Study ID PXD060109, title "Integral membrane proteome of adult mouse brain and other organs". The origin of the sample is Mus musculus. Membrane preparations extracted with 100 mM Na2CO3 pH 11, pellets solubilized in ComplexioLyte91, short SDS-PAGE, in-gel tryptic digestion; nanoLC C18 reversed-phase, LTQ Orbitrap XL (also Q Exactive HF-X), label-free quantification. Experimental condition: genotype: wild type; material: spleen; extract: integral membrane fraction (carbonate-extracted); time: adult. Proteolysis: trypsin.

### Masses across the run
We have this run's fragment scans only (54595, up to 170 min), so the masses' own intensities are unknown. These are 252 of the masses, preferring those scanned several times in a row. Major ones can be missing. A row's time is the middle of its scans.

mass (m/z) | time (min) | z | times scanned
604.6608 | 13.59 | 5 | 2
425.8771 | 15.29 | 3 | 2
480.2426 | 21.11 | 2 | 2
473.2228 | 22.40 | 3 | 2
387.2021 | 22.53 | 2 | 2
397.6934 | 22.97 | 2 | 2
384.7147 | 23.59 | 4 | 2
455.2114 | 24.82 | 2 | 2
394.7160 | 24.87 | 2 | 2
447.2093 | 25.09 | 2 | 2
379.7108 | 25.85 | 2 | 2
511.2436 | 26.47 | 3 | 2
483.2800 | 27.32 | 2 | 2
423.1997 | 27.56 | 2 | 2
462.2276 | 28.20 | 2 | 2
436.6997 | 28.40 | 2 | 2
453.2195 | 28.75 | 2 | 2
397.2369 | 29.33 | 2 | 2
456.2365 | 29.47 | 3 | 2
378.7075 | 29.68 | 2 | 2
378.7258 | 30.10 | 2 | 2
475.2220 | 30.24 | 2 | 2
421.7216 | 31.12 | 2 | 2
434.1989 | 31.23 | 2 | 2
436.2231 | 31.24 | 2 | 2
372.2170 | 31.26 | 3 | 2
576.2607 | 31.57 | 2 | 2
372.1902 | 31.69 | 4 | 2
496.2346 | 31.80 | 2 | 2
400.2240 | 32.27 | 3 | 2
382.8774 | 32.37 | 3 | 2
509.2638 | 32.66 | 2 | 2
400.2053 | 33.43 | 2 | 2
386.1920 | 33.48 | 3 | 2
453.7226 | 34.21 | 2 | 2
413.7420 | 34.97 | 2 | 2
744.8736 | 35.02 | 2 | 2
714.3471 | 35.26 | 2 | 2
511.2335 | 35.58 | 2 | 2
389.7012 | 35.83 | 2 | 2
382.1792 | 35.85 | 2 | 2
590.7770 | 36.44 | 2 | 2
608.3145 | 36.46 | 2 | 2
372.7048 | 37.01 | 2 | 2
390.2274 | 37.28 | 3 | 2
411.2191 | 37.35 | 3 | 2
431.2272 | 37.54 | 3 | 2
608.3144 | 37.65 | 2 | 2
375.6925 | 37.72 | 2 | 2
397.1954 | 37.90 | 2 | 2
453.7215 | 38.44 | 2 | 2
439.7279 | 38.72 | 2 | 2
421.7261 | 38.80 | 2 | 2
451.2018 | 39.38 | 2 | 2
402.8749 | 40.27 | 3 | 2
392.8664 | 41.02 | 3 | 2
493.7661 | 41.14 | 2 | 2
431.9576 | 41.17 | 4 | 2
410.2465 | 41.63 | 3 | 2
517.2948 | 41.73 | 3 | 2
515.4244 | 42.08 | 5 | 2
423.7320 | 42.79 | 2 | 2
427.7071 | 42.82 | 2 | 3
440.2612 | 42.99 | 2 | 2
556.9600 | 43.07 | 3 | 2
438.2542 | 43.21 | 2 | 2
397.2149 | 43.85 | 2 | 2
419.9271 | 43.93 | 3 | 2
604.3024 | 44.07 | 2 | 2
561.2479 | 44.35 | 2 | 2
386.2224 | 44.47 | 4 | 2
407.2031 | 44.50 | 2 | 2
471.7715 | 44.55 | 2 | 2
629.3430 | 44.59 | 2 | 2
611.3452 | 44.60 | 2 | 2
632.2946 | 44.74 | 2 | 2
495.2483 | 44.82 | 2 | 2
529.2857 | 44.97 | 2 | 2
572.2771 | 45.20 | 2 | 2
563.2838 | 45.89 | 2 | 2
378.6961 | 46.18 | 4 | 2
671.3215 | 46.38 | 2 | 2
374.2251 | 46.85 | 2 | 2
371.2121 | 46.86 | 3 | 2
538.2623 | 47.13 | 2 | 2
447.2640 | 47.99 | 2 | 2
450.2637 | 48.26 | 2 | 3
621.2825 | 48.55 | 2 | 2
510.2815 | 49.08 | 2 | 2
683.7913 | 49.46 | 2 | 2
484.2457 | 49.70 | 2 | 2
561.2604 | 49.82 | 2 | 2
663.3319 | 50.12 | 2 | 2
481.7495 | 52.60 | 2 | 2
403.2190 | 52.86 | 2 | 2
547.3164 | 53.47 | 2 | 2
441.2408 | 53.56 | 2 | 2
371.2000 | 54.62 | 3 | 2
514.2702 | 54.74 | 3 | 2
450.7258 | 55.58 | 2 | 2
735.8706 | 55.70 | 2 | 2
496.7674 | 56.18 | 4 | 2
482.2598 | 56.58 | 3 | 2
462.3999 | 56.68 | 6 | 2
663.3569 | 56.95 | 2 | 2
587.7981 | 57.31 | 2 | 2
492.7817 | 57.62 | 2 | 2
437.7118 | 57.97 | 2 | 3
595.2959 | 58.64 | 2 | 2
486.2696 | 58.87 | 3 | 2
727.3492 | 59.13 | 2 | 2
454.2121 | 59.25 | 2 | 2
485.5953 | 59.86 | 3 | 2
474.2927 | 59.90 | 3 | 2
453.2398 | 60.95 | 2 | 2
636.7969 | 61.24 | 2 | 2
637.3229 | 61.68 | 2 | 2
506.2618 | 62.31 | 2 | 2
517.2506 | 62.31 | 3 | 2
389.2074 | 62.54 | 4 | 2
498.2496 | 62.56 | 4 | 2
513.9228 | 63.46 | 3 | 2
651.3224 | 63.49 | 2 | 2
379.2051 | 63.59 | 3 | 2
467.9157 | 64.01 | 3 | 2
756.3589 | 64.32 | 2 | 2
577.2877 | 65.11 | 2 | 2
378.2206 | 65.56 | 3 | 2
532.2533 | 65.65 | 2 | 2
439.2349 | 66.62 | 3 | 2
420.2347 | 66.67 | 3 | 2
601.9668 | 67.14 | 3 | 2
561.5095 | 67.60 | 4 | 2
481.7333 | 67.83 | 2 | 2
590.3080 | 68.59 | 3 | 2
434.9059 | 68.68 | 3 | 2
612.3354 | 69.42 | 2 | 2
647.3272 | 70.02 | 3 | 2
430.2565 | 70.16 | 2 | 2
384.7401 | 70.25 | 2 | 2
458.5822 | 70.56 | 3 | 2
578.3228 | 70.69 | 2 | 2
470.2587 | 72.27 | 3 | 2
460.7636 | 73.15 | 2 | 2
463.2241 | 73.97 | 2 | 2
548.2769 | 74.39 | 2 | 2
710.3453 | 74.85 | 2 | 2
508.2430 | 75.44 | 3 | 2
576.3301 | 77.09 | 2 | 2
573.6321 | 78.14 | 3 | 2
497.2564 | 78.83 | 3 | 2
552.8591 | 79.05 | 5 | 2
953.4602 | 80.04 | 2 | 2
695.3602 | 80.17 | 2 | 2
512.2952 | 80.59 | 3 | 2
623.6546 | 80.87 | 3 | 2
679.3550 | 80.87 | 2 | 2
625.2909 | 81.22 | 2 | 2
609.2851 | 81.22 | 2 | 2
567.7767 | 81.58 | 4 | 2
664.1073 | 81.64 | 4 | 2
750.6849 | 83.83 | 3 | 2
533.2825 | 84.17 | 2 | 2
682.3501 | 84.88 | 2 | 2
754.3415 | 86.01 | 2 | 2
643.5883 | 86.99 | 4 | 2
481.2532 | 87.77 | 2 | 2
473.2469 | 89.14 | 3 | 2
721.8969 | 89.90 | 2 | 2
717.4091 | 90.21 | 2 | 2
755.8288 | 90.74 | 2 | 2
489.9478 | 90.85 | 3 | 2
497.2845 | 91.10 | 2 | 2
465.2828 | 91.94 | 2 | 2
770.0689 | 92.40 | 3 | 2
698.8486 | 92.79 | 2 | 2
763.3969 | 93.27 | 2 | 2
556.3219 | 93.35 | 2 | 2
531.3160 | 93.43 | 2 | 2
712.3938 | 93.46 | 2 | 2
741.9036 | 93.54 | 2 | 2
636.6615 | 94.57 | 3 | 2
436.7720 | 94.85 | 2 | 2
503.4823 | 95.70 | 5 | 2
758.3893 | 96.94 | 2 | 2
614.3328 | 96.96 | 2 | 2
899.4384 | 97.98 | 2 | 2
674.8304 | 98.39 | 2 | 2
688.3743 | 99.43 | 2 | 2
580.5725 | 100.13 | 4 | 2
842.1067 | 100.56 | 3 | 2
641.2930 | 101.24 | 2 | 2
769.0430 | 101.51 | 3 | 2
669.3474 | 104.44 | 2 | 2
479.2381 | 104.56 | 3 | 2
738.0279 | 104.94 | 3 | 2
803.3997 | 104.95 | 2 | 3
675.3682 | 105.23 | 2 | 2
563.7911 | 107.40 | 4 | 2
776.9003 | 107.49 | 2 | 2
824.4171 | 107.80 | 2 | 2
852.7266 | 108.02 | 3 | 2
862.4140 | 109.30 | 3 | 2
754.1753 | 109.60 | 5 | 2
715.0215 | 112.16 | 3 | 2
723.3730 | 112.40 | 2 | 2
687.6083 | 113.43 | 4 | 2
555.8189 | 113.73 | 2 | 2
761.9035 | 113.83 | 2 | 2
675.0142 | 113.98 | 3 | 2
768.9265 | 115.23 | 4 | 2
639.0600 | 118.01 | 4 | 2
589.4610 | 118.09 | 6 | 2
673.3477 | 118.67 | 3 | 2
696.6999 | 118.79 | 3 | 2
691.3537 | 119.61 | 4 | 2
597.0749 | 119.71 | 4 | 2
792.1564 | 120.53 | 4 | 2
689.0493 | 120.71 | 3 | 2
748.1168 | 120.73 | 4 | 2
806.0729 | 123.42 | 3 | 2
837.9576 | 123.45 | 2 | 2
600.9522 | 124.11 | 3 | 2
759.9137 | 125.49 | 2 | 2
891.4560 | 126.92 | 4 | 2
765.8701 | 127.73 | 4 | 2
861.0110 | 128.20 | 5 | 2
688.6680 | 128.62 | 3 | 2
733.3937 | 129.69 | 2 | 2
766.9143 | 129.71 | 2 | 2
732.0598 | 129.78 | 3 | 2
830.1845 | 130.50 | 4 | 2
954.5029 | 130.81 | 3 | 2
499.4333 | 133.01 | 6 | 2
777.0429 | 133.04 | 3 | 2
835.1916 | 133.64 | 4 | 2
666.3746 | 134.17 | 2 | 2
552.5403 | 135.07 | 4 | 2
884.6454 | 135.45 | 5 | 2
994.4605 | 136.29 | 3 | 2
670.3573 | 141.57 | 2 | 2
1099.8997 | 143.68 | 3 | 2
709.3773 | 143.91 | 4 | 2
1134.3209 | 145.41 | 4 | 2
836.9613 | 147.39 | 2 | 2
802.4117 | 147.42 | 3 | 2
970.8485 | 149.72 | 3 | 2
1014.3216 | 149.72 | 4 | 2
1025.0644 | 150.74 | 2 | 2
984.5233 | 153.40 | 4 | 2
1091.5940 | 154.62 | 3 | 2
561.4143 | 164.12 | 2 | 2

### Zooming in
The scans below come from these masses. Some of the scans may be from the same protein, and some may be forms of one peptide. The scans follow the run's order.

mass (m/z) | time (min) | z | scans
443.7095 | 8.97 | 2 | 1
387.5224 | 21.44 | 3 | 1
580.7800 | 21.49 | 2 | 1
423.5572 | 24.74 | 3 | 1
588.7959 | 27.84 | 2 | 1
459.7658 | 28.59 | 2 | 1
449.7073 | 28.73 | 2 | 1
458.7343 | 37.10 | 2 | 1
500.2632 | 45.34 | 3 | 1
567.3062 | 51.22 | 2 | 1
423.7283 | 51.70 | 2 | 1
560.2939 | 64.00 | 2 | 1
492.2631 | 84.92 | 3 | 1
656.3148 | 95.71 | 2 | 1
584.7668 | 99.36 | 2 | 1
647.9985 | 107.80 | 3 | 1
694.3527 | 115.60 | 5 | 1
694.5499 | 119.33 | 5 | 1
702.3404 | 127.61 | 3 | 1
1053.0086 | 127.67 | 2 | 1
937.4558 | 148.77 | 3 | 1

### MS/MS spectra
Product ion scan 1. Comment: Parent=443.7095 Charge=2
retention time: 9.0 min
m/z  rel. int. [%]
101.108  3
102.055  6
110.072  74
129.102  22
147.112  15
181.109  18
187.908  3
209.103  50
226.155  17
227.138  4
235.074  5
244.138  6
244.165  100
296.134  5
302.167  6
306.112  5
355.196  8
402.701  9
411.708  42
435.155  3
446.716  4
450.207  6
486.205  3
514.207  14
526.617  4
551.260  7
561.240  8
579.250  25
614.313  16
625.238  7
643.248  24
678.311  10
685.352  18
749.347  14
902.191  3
Peptide candidates:
- HASM[Oxidation]AEPK	99%
Source protein: Beta-2-microglobulin (B2m, P01887)
Explained peaks: {"101.11": "imm K", "102.06": "imm E", "110.07": "imm H", "129.10": "y1-H2O", "147.11": "y1", "181.11": "a2", "209.10": "b2", "226.16": "y2-H2O", "227.14": "y2-NH3", "235.07": "SM[Oxidation] internal", "244.17": "y2", "296.13": "b3", "306.11": "ASM[Oxidation] internal", "355.20": "y3-H2O", "411.71": "p-CH4SO++", "435.16": "SM[Oxidation]AE internal", "450.21": "b5-CH4SO", "514.21": "b5", "579.25": "b6-CH4SO", "614.31": "y6-CH4SO", "625.24": "b6-H2O", "643.25": "b6", "678.31": "y6", "685.35": "y7-CH4SO", "749.35": "y7"}

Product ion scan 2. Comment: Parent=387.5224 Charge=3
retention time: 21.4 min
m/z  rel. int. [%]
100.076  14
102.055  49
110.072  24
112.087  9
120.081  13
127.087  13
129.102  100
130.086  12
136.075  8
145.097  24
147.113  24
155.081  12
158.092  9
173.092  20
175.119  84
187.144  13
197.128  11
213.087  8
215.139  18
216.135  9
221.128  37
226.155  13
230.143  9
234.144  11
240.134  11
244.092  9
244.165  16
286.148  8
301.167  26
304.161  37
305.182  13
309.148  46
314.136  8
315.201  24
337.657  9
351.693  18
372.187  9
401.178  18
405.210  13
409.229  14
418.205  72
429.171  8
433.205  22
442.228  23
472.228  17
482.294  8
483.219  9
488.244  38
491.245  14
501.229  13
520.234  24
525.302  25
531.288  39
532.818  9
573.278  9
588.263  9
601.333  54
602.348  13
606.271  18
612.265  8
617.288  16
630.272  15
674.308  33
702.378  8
Peptide candidates:
- KENEELNER	99%
Source protein: Rho-associated protein kinase 1 (Rock1, P70335)
Explained peaks: {"102.06": "imm E", "112.09": "imm R-NH3", "158.09": "y1-NH3", "175.12": "y1", "240.13": "b2-H2O", "286.15": "y2-H2O", "304.16": "y2", "372.19": "b3", "401.18": "y3-NH3", "418.21": "y3", "483.22": "b4-H2O", "501.23": "b4", "531.29": "y4", "612.27": "b5-H2O", "630.27": "b5"}

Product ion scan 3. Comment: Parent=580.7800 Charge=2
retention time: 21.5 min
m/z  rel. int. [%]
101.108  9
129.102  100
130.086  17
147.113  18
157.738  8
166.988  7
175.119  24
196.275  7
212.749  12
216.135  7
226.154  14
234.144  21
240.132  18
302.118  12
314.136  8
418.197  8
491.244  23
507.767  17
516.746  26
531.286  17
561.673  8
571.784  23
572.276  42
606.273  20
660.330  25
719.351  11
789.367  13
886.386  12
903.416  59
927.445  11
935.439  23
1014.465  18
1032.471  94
Same neutral mass as scan 2, at another charge and at about the same time. Shared peaks include scan 2's y1, y3 and y4.
Peptide candidates:
- KENEELNER	99%
Source protein: Rho-associated protein kinase 1 (Rock1, P70335)
Explained peaks: {"101.11": "a1", "175.12": "y1", "240.13": "b2-H2O", "418.20": "y3", "531.29": "y4", "571.78": "p-H2O++", "572.28": "p-NH3++", "660.33": "y5", "789.37": "y6", "886.39": "y7-NH3", "903.42": "y7", "1014.47": "y8-H2O", "1032.47": "y8"}

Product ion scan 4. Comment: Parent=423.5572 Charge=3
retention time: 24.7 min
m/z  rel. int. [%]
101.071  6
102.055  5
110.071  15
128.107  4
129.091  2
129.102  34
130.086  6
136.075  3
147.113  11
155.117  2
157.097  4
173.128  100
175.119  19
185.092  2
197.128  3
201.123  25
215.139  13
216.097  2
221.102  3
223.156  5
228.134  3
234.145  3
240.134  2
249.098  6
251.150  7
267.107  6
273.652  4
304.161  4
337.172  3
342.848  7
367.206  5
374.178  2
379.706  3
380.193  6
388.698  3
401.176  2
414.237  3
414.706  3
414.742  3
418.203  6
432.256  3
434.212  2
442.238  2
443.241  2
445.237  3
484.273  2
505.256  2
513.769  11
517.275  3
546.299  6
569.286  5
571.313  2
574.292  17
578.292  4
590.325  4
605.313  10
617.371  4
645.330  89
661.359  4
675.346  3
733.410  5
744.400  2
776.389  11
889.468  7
Peptide candidates:
- LEHLTENKER	99%
Source protein: Rho-associated protein kinase 1 (Rock1, P70335)
Explained peaks: {"102.06": "imm E", "110.07": "imm H", "175.12": "y1", "215.14": "a2", "273.65": "y4++", "304.16": "y2", "342.85": "y8+++", "380.19": "b3", "388.70": "y6++", "432.26": "y3", "445.24": "y7++", "505.26": "y8-NH3++", "513.77": "y8++", "546.30": "y4", "569.29": "y9-H2O++", "578.29": "y9++", "675.35": "y5", "776.39": "y6", "889.47": "y7"}

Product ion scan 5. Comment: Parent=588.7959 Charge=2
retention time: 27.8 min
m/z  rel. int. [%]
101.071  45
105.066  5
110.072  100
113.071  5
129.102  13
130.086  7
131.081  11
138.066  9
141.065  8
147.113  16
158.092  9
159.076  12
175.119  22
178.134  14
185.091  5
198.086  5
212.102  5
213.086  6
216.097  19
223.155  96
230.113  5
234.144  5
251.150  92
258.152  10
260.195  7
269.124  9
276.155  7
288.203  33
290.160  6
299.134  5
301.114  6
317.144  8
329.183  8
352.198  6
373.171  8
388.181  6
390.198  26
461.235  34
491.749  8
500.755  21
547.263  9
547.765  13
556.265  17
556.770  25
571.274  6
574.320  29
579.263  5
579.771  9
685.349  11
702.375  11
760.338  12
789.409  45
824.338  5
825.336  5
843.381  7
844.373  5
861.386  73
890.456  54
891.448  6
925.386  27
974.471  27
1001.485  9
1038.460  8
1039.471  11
Peptide candidates:
- ASQTSQLANEK	99%
Source protein: Rho-associated protein kinase 1 (Rock1, P70335)
Explained peaks: {"101.07": "imm Q", "129.10": "y1-H2O", "130.09": "y1-NH3", "131.08": "a2", "141.07": "b2-H2O", "147.11": "y1", "159.08": "b2", "269.12": "b3-H2O", "276.16": "y2", "299.13": "SQT-H2O internal", "317.14": "SQT internal", "329.18": "SQL internal", "373.17": "y3-NH3", "388.18": "b4", "390.20": "y3", "461.24": "y4", "500.76": "y9-H2O++", "574.32": "y5", "685.35": "y6-NH3", "702.38": "y6", "789.41": "y7", "890.46": "y8", "1001.49": "y9-NH3"}

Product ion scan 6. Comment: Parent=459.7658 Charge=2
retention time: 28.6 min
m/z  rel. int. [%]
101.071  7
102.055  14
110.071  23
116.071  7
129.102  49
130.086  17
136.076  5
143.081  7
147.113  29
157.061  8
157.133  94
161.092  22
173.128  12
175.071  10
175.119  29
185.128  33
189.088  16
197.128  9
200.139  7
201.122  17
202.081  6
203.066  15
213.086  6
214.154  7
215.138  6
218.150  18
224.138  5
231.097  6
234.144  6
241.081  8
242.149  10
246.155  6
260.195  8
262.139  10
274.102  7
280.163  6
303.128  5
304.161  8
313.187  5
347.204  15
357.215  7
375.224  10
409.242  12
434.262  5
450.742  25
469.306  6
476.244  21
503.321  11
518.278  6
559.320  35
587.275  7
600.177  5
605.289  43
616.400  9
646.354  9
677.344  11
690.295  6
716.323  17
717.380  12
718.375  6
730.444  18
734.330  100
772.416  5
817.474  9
Peptide candidates:
- TSNLKLDK	99%
Source protein: Rho-associated protein kinase 1 (Rock1, P70335)
Explained peaks: {"129.10": "y1-H2O", "130.09": "y1-NH3", "147.11": "y1", "161.09": "a2", "189.09": "b2", "262.14": "y2", "303.13": "b3", "357.22": "y3-H2O", "375.22": "y3", "409.24": "y7++", "503.32": "y4", "616.40": "y5", "730.44": "y6", "772.42": "b7", "817.47": "y7"}
Probably mixed in: ALEEETAR/2 at m/z 459.73, with y1 175.12, b2 185.13, y2 246.16, y3 347.20, y4 476.24, y5 605.29, y6 734.33

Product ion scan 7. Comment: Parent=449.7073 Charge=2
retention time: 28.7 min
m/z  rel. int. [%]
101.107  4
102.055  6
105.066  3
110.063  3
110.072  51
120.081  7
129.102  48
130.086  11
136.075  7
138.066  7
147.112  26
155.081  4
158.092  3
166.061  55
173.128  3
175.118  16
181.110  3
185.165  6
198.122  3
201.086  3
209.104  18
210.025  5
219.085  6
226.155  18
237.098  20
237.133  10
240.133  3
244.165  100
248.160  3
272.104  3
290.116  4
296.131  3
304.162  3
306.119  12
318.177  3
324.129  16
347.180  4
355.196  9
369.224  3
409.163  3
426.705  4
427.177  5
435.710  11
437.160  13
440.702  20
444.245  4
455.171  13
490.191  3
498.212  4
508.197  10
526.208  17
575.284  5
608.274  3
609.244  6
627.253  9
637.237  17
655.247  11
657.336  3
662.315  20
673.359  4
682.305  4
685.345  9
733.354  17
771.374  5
Relative to scan 1, this peptide measures about 12.00 Da heavier. The peaks in common include scan 1's y1 and y2. Shifted by that mass: that scan's b5 to 526.21, b6 to 655.25.
Peptide candidates:
- [Formyl]-HASMAEPK	90%
Source protein: Beta-2-microglobulin (B2m, P01887)
Explained peaks: {"101.11": "imm K", "102.06": "imm E", "110.07": "imm H", "129.10": "y1-H2O", "130.09": "y1-NH3", "138.07": "a1", "147.11": "y1", "166.06": "b1", "201.09": "AE internal", "209.10": "a2", "219.09": "b2-H2O", "226.16": "y2-H2O", "237.10": "b2", "244.17": "y2", "272.10": "ASM-H2O internal", "290.12": "ASM internal", "296.13": "a3", "306.12": "b3-H2O", "324.13": "b3", "355.20": "y3-H2O", "427.18": "a4", "437.16": "b4-H2O", "440.70": "p-H2O++", "444.25": "y4", "455.17": "b4", "498.21": "a5", "508.20": "b5-H2O", "526.21": "b5", "575.28": "y5", "627.25": "a6", "637.24": "b6-H2O", "655.25": "b6", "662.32": "y6", "733.35": "y7"}

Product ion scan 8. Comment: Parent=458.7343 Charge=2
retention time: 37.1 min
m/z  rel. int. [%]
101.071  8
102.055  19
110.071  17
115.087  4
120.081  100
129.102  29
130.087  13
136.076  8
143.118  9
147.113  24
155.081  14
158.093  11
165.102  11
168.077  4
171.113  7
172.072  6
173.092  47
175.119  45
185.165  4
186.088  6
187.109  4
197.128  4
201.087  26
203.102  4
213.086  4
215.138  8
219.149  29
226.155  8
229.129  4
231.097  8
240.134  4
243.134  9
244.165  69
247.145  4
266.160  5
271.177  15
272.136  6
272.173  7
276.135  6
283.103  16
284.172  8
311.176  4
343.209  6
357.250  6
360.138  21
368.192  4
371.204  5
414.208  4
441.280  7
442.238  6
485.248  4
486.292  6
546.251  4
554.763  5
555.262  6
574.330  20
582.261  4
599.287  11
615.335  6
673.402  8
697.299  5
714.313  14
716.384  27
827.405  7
Peptide candidates:
- AETEEIPK	99%
Source protein: Rho-associated protein kinase 1 (Rock1, P70335)
Explained peaks: {"102.06": "imm E", "129.10": "y1-H2O", "130.09": "y1-NH3", "147.11": "y1", "173.09": "a2", "201.09": "b2", "226.16": "y2-H2O", "244.17": "y2", "357.25": "y3", "360.14": "ETE internal", "414.21": "y7-H2O++", "486.29": "y4", "615.34": "y5", "716.38": "y6"}
Probably mixed in: VFQGNLDNNSHK/3 at m/z 458.22, with b2 247.15, y2 284.17, y3 371.20, y4 485.25, y5 599.29, y6 714.31, y7 827.41

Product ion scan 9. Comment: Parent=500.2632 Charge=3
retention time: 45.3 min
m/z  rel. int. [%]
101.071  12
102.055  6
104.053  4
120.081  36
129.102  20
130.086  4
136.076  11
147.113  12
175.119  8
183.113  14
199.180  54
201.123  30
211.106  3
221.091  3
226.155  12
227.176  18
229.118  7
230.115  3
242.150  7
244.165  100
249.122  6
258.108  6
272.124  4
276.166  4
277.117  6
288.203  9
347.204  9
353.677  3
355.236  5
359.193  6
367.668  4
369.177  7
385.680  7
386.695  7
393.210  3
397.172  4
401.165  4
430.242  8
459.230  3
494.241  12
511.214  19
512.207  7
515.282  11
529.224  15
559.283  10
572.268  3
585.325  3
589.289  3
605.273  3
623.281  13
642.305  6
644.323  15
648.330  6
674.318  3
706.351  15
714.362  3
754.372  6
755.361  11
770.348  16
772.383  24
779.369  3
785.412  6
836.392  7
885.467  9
Peptide candidates:
- KDIEVEPVQQGEK	45%
Source protein: Rho-associated protein kinase 1 (Rock1, P70335), if the peptide is right
Explained peaks: {"101.07": "imm Q", "102.06": "imm E", "129.10": "y1-H2O", "130.09": "y1-NH3", "147.11": "y1", "393.21": "y7++", "572.27": "y5-NH3", "585.33": "b5", "589.29": "y5", "714.36": "b6", "785.41": "y7"}
Probably mixed in: ILQEGVDPK/2 at m/z 499.78, with b2 227.18, y2 244.17, b3 355.24, y3 359.19, y5 515.28, y6 644.32, y7 772.38, y8 885.47

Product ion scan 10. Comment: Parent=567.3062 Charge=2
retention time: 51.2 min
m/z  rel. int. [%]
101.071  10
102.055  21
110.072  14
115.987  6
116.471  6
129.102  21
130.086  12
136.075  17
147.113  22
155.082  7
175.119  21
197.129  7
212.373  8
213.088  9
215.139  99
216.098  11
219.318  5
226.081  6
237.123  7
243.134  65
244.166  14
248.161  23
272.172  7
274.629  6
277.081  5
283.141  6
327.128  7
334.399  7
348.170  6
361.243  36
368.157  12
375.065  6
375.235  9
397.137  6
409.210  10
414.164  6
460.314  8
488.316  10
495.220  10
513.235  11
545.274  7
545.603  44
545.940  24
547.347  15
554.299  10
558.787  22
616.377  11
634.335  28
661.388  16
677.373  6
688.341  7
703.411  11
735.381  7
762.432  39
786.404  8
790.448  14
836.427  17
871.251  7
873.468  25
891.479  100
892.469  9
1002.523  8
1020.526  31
Peptide candidates:
- LEETNSVLTK	99%
Source protein: Rho-associated protein kinase 1 (Rock1, P70335)
Explained peaks: {"102.06": "imm E", "129.10": "y1-H2O", "130.09": "y1-NH3", "147.11": "y1", "215.14": "a2", "216.10": "TN internal", "243.13": "b2", "248.16": "y2", "361.24": "y3", "460.31": "y4", "547.35": "y5", "558.79": "p-NH3++", "661.39": "y6", "762.43": "y7", "873.47": "y8-H2O", "891.48": "y8", "1020.53": "y9"}
Probably mixed in: QDTSSQLSLR/2 at m/z 567.79, with y1 175.12, y3 375.24, y4 488.32, y5 616.38, y6 703.41, y7 790.45

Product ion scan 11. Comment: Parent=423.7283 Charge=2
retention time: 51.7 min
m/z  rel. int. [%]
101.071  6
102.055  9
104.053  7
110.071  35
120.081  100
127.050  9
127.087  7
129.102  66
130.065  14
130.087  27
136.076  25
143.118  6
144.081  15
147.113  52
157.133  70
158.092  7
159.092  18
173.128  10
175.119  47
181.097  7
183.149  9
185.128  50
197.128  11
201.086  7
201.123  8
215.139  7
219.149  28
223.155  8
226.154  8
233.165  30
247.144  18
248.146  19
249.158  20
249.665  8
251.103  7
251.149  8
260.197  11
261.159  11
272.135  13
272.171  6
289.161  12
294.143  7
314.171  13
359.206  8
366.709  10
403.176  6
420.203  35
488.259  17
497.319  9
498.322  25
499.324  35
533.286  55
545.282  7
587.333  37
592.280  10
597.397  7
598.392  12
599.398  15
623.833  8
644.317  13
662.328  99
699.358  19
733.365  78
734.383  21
Peptide candidates:
- LAEIMNR	95%
Source protein: Rho-associated protein kinase 1 (Rock1, P70335) (or a close relative)
Explained peaks: {"102.06": "imm E", "104.05": "imm M", "157.13": "a2", "158.09": "y1-NH3", "175.12": "y1", "185.13": "b2", "272.14": "y2-NH3", "289.16": "y2", "314.17": "b3", "403.18": "y3-NH3", "420.20": "y3", "533.29": "y4", "644.32": "y5-H2O", "662.33": "y5", "733.37": "y6"}

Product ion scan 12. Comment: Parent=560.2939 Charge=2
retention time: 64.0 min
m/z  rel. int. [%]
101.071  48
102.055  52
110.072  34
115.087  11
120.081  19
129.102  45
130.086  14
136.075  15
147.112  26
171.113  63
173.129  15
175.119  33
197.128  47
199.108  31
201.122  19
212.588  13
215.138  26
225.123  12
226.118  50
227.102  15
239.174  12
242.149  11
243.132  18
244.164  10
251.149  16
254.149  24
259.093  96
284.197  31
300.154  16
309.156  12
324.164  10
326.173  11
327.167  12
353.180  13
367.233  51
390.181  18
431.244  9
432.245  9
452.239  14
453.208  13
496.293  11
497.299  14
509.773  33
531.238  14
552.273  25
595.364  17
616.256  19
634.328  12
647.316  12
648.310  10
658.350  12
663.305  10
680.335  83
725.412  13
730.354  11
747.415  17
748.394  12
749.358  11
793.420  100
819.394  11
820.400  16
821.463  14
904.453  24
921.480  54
Peptide candidates:
- TPQIQVYS[Formyl]R	90%
Source protein: Beta-2-microglobulin (B2m, P01887)
Explained peaks: {"101.07": "imm Q", "136.08": "imm Y", "171.11": "a2", "175.12": "y1", "199.11": "b2", "309.16": "b3-H2O", "327.17": "b3", "452.24": "y7-H2O++", "453.21": "y3", "509.77": "y8++", "552.27": "y4", "663.31": "y5-NH3", "680.34": "y5", "793.42": "y6", "904.45": "y7-NH3", "921.48": "y7"}

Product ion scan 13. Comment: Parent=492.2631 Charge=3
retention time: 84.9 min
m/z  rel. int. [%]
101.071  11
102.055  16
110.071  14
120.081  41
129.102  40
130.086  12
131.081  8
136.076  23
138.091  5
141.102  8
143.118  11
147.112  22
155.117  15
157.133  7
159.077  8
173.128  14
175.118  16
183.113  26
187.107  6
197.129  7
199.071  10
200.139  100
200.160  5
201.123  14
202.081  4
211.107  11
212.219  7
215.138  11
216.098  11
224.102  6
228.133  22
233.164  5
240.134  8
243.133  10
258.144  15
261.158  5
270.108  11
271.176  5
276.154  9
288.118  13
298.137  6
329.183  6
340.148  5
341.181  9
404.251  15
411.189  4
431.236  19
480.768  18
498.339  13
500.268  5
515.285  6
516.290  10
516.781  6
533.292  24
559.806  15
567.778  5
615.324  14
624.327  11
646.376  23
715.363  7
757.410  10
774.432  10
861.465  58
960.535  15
Peptide candidates:
- NLESAVSQIEKEK	99%
Source protein: Rho-associated protein kinase 1 (Rock1, P70335)
Explained peaks: {"101.07": "imm Q", "102.06": "imm E", "129.10": "y1-H2O", "130.09": "y1-NH3", "131.08": "SA-CO internal", "147.11": "y1", "159.08": "SA internal", "187.11": "VS internal", "200.14": "a2", "211.11": "b2-NH3", "215.14": "LE-CO internal", "216.10": "SQ internal", "228.13": "b2", "243.13": "LE internal", "258.14": "y2-H2O", "270.11": "ESA-H2O internal", "276.15": "y2", "288.12": "ESA internal", "329.18": "a3", "340.15": "b3-NH3", "404.25": "y3", "431.24": "y7++", "480.77": "y8++", "500.27": "IEKE internal", "515.29": "y4-H2O", "516.29": "y9++", "533.29": "y4", "559.81": "y10++", "615.32": "y11-H2O++", "624.33": "y11++", "646.38": "y5", "757.41": "y6-NH3", "774.43": "y6", "861.47": "y7", "960.54": "y8"}

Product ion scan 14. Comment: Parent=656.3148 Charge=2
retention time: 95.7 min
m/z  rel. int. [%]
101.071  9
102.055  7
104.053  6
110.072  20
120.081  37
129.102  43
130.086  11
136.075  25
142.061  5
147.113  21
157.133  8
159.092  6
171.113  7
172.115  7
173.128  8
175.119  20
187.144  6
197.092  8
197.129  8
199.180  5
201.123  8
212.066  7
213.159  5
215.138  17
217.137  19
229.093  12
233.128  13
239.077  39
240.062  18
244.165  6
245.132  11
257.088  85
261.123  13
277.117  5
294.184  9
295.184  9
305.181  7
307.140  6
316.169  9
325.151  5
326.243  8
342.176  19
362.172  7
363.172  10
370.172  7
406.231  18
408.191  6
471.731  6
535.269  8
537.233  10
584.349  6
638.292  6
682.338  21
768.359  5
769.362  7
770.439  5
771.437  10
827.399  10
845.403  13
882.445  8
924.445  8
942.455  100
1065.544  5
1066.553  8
Peptide candidates:
- [Formyl]-NNIPYFETSAK	80%
Source protein: Ras-related protein Rab-7a (Rab7a, P51150), if the peptide is right
Explained peaks: {"102.06": "imm E", "120.08": "imm F", "129.10": "y1-H2O", "130.09": "y1-NH3", "136.08": "imm Y", "147.11": "y1", "201.12": "y2-NH3", "229.09": "a2", "233.13": "PY-CO internal", "239.08": "b2-H2O", "240.06": "b2-NH3", "257.09": "b2", "261.12": "PY internal", "277.12": "FE internal", "305.18": "y3", "342.18": "a3", "370.17": "b3", "406.23": "y4", "408.19": "PYF internal", "471.73": "y8++", "535.27": "y5", "537.23": "PYFE internal", "682.34": "y6", "827.40": "y7-H2O", "845.40": "y7", "924.45": "y8-H2O", "942.46": "y8"}

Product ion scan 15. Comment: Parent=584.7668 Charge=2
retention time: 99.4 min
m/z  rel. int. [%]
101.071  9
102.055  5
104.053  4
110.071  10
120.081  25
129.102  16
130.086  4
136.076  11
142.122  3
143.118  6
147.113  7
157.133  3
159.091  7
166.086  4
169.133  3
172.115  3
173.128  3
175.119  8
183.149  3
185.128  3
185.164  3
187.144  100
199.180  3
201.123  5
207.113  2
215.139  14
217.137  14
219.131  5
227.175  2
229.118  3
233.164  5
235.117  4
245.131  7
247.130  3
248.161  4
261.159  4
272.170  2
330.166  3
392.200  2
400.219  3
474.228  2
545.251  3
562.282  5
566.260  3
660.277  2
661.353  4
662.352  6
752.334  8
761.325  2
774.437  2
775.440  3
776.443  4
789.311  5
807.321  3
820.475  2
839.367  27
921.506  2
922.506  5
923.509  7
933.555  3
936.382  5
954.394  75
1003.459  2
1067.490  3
Peptide candidates:
- TLDSWRDEF	99%
Source protein: Ras-related protein Rab-7a (Rab7a, P51150)
Explained peaks: {"102.06": "imm E", "120.08": "imm F", "159.09": "imm W", "166.09": "y1", "187.14": "a2", "201.12": "LD-CO internal", "215.14": "b2", "229.12": "LD internal", "330.17": "b3", "566.26": "y4", "752.33": "y5", "839.37": "y6", "936.38": "y7-H2O", "954.39": "y7", "1067.49": "y8"}

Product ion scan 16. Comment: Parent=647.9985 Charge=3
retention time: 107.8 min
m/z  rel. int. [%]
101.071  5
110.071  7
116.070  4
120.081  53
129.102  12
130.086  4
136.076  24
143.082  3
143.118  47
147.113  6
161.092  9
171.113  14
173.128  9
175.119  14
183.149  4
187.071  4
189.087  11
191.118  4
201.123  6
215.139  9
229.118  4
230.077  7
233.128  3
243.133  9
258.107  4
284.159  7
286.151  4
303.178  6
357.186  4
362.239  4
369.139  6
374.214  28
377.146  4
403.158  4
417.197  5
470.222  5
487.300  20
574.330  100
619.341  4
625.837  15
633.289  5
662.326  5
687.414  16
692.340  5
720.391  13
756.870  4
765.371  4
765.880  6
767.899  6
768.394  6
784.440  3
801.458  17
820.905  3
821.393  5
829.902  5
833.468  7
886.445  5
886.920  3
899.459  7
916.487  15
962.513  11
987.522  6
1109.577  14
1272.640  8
Peptide candidates:
- GILEEQYFELTQESKK	99%
Source protein: Rho-associated protein kinase 1 (Rock1, P70335)
Explained peaks: {"101.07": "imm Q", "120.08": "imm F", "129.10": "y1-H2O", "130.09": "y1-NH3", "136.08": "imm Y", "143.12": "a2", "147.11": "y1", "171.11": "b2", "362.24": "y3", "619.34": "y5", "692.34": "y11-NH3++", "720.39": "y6", "756.87": "y12-NH3++", "765.37": "y12++", "820.91": "y13-H2O++", "821.39": "y13-NH3++", "829.90": "y13++", "833.47": "y7", "886.45": "y14++", "962.51": "y8", "1109.58": "y9", "1272.64": "y10"}
Probably mixed in: TSIDAYDNFDNISLAQR/3 at m/z 648.31, with y1 175.12, b2 189.09, y2 303.18, y3 374.21, b4 417.20, y4 487.30, y5 574.33, y6 687.41, y7 801.46, y8 916.49

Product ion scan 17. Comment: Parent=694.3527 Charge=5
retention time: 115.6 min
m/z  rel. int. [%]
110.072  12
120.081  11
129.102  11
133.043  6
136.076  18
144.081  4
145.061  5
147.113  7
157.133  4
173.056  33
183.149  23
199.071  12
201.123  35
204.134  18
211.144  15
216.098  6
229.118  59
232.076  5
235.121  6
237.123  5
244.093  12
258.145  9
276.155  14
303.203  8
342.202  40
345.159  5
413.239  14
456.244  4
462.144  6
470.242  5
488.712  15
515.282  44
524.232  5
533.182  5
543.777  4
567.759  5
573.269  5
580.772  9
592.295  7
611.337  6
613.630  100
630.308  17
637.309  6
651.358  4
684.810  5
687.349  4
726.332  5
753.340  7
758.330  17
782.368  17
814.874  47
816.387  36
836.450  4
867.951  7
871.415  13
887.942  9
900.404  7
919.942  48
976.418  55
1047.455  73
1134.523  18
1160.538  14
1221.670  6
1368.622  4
Peptide candidates:
- HPPENGKPNILNC[Carbamidomethyl]YVTQFHPPHIEIQM[Oxidation]LK	60%
Source protein: Beta-2-microglobulin (B2m, P01887), if the peptide is right
Explained peaks: {"110.07": "imm H", "120.08": "imm F", "129.10": "y1-H2O", "133.04": "imm C(cam)", "136.08": "imm Y", "147.11": "y1", "235.12": "b2", "611.34": "y10++", "867.95": "y14++", "1221.67": "y10"}
Probably mixed in: DLLAC[Carbamidomethyl]WDPDVGK/2 at m/z 694.83, with y2 204.13, b2 229.12, y3 303.20, b3 342.20, b4 413.24, y5 515.28, b5 573.27, y6 630.31, y7 816.39, y8 976.42, y9 1047.46, y10 1160.54

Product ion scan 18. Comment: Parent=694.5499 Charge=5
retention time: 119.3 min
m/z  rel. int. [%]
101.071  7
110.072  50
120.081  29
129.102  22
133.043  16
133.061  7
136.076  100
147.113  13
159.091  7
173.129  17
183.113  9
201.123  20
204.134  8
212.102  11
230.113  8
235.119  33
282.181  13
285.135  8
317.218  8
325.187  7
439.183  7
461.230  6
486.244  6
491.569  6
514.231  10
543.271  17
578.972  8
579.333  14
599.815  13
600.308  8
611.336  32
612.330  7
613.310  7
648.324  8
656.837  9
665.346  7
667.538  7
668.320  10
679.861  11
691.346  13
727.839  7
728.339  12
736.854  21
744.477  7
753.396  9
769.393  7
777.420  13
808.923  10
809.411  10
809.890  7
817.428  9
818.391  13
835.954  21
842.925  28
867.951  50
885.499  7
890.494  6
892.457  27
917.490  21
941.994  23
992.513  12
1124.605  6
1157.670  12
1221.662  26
Peptide candidates:
- HPPEN[Deamidated]GKPNILNC[Carbamidomethyl]YVTQFHPPHIEIQM[Oxidation]LK	75%
- HPPENGKPN[Deamidated]ILNC[Carbamidomethyl]YVTQFHPPHIEIQM[Oxidation]LK	10%
Localization is not certain.
Source protein: Beta-2-microglobulin (B2m, P01887)
Explained peaks for the leading candidate: {"101.07": "imm Q", "110.07": "imm H", "120.08": "imm F", "129.10": "y1-H2O", "133.04": "imm C(cam)", "136.08": "imm Y", "147.11": "y1", "173.13": "VT-CO internal", "183.11": "VT-H2O internal", "201.12": "VT internal", "212.10": "PN internal", "230.11": "TQ internal", "235.12": "b2", "285.14": "FH internal", "325.19": "PNI internal", "439.18": "PPEN[Deamidated] internal", "491.57": "b13+++", "543.27": "b10++", "578.97": "y14+++", "579.33": "y10-CH4SO++", "599.82": "b11++", "611.34": "y10++", "648.32": "b12-NH3++", "656.84": "b12++", "679.86": "y11++", "727.84": "b13-H2O++", "728.34": "b13-NH3++", "736.85": "b13++", "753.40": "y12++", "777.42": "y6", "808.92": "y13-NH3++", "817.43": "y13++", "818.39": "b14++", "835.95": "y14-CH4SO++", "867.95": "y14++", "890.49": "y7", "917.49": "y15++", "1124.61": "y9", "1157.67": "y10-CH4SO", "1221.66": "y10"}

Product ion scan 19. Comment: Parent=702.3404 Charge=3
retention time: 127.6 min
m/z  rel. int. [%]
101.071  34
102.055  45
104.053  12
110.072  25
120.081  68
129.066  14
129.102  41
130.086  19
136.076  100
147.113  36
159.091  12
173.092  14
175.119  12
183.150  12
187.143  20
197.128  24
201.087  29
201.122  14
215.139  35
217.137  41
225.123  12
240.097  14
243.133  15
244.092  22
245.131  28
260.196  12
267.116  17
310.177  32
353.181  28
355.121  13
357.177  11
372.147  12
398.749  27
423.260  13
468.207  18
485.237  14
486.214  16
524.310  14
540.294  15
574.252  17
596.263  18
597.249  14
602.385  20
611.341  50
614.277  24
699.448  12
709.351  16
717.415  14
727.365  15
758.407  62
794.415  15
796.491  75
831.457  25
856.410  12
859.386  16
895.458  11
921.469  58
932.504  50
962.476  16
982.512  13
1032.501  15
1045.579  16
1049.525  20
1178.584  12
Peptide candidates:
- ELQDQLEAEQYFSTLYK	99%
Source protein: Rho-associated protein kinase 1 (Rock1, P70335) (or a close relative)
Explained peaks: {"101.07": "imm Q", "102.06": "a1", "120.08": "imm F", "129.10": "y1-H2O", "130.09": "y1-NH3", "136.08": "imm Y", "147.11": "y1", "173.09": "EA-CO internal", "201.09": "EA internal", "215.14": "a2", "225.12": "b2-H2O", "243.13": "b2", "244.09": "QD internal", "310.18": "y2", "353.18": "b3-H2O", "357.18": "LQD internal", "423.26": "y3", "468.21": "b4-H2O", "485.24": "LQDQ internal", "486.21": "b4", "524.31": "y4", "596.26": "b5-H2O", "597.25": "b5-NH3", "611.34": "y5", "614.28": "b5", "709.35": "b6-H2O", "727.37": "b6", "758.41": "y6", "856.41": "b7", "859.39": "y14-NH3++", "921.47": "y7", "1032.50": "y8-NH3", "1049.53": "y8", "1178.58": "y9"}

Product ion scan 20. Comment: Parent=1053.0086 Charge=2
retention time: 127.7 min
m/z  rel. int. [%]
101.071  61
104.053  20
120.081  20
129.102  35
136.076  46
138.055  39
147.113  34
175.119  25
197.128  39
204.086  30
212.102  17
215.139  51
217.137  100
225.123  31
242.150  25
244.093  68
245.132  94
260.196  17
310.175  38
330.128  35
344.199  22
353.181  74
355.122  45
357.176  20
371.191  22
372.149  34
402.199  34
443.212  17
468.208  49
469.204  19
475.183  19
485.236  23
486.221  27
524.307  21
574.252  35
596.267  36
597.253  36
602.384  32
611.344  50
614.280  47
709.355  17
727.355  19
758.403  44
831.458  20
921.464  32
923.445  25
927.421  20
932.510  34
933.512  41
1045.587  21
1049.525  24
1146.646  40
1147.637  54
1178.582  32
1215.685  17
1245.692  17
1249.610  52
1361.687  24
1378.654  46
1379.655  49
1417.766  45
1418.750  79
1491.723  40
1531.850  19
The same neutral mass as scan 19, in a different charge state and at about the same time. Recurring here: that scan's y1, y2, y4, y5, y6, y7, y8 and y9.
Peptide candidates:
- ELQDQLEAEQYFSTLYK	99%
Source protein: Rho-associated protein kinase 1 (Rock1, P70335) (or a close relative)
Explained peaks: {"101.07": "imm Q", "120.08": "imm F", "129.10": "y1-H2O", "136.08": "imm Y", "147.11": "y1", "215.14": "a2", "225.12": "b2-H2O", "310.18": "y2", "330.13": "EAE internal", "353.18": "b3-H2O", "357.18": "LQD internal", "371.19": "b3", "372.15": "QDQ internal", "443.21": "LEAE internal", "468.21": "b4-H2O", "485.24": "LQDQ internal", "486.22": "b4", "524.31": "y4", "596.27": "b5-H2O", "597.25": "b5-NH3", "611.34": "y5", "614.28": "b5", "709.36": "b6-H2O", "727.36": "b6", "758.40": "y6", "921.46": "y7", "923.45": "y15-NH3++", "1049.53": "y8", "1178.58": "y9", "1249.61": "y10", "1378.65": "y11", "1379.66": "y11 M+1", "1491.72": "y12"}
Probably mixed in: MLVDDIGDVTITNDGATILK/2 at m/z 1052.55, with b2 245.13, y2 260.20, b3 344.20, b5 574.25, y6 602.38, y8 831.46, y10 1045.59

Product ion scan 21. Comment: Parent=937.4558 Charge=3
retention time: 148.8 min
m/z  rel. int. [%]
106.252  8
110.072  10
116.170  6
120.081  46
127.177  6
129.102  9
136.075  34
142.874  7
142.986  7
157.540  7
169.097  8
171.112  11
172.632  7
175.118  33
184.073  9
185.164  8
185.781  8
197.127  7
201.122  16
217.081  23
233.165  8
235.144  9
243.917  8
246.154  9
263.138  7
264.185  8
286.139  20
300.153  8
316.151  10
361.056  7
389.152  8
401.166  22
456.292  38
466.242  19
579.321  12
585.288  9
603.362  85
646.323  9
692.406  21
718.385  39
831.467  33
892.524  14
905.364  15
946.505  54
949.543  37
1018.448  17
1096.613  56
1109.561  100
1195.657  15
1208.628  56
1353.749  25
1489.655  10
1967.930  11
Peptide candidates:
- SEVNSDC[Carbamidomethyl]LLDGLDALVYDLDFPALR	99%
Source protein: Rho-associated protein kinase 1 (Rock1, P70335)
Explained peaks: {"120.08": "imm F", "136.08": "imm Y", "169.10": "PA internal", "171.11": "GL internal", "175.12": "y1", "217.08": "b2", "235.14": "VY-CO internal", "263.14": "VY internal", "286.14": "LDG internal", "300.15": "LDA internal", "316.15": "b3", "401.17": "DGLD internal", "456.29": "y4", "603.36": "y5", "718.39": "y6", "831.47": "y7", "905.36": "b8", "946.51": "y8", "1018.45": "b9", "1109.56": "y9", "1208.63": "y10", "1489.66": "b14"}

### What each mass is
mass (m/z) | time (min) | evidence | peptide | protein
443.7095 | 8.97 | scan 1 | HASM[Oxidation]AEPK | B2m
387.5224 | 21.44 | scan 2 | KENEELNER | Rock1
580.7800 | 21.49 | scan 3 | KENEELNER | Rock1
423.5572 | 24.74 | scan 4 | LEHLTENKER | Rock1
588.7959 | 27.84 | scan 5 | ASQTSQLANEK | Rock1
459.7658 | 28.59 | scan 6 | TSNLKLDK | Rock1
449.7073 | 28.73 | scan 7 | [Formyl]-HASMAEPK | B2m
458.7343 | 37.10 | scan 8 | AETEEIPK | Rock1
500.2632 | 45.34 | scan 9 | KDIEVEPVQQGEK (only a guess) | Rock1, if the peptide is right
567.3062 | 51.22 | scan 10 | LEETNSVLTK | Rock1
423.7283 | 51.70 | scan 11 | LAEIMNR | Rock1 (or a close relative)
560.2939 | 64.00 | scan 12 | TPQIQVYS[Formyl]R | B2m
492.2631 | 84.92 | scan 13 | NLESAVSQIEKEK | Rock1
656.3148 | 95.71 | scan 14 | [Formyl]-NNIPYFETSAK (uncertain) | Rab7a, if the peptide is right
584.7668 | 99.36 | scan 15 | TLDSWRDEF | Rab7a
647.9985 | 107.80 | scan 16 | GILEEQYFELTQESKK | Rock1
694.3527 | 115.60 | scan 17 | HPPENGKPNILNC[Carbamidomethyl]YVTQFHPPHIEIQM[Oxidation]LK (uncertain) | B2m, if the peptide is right
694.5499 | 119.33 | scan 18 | HPPEN[Deamidated]GKPNILNC[Carbamidomethyl]YVTQFHPPHIEIQM[Oxidation]LK (site uncertain) | B2m
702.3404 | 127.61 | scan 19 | ELQDQLEAEQYFSTLYK | Rock1 (or a close relative)
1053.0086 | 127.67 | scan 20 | ELQDQLEAEQYFSTLYK | Rock1 (or a close relative)
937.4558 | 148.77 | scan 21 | SEVNSDC[Carbamidomethyl]LLDGLDALVYDLDFPALR | Rock1

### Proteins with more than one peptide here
- Scans 1, 7, 12 and 18: 3 peptides of Beta-2-microglobulin (B2m, P01887). These scans cover residues 24-61 and 104-111 of its 119 residues. Scan 17 may belong here too.
- Scans 2, 3, 4, 5, 6, 8, 10, 11, 13, 16, 19, 20 and 21: 11 peptides of Rho-associated protein kinase 1 (Rock1, P70335). These scans cover residues 23-47, 455-462, 476-488, 529-539, 755-764, 841-857, 907-922, 941-950, 957-965, 1006-1012 and 1187-1194 of its 1354 residues. 2 of the peptides could also come from a close relative. Scan 9 may belong here too.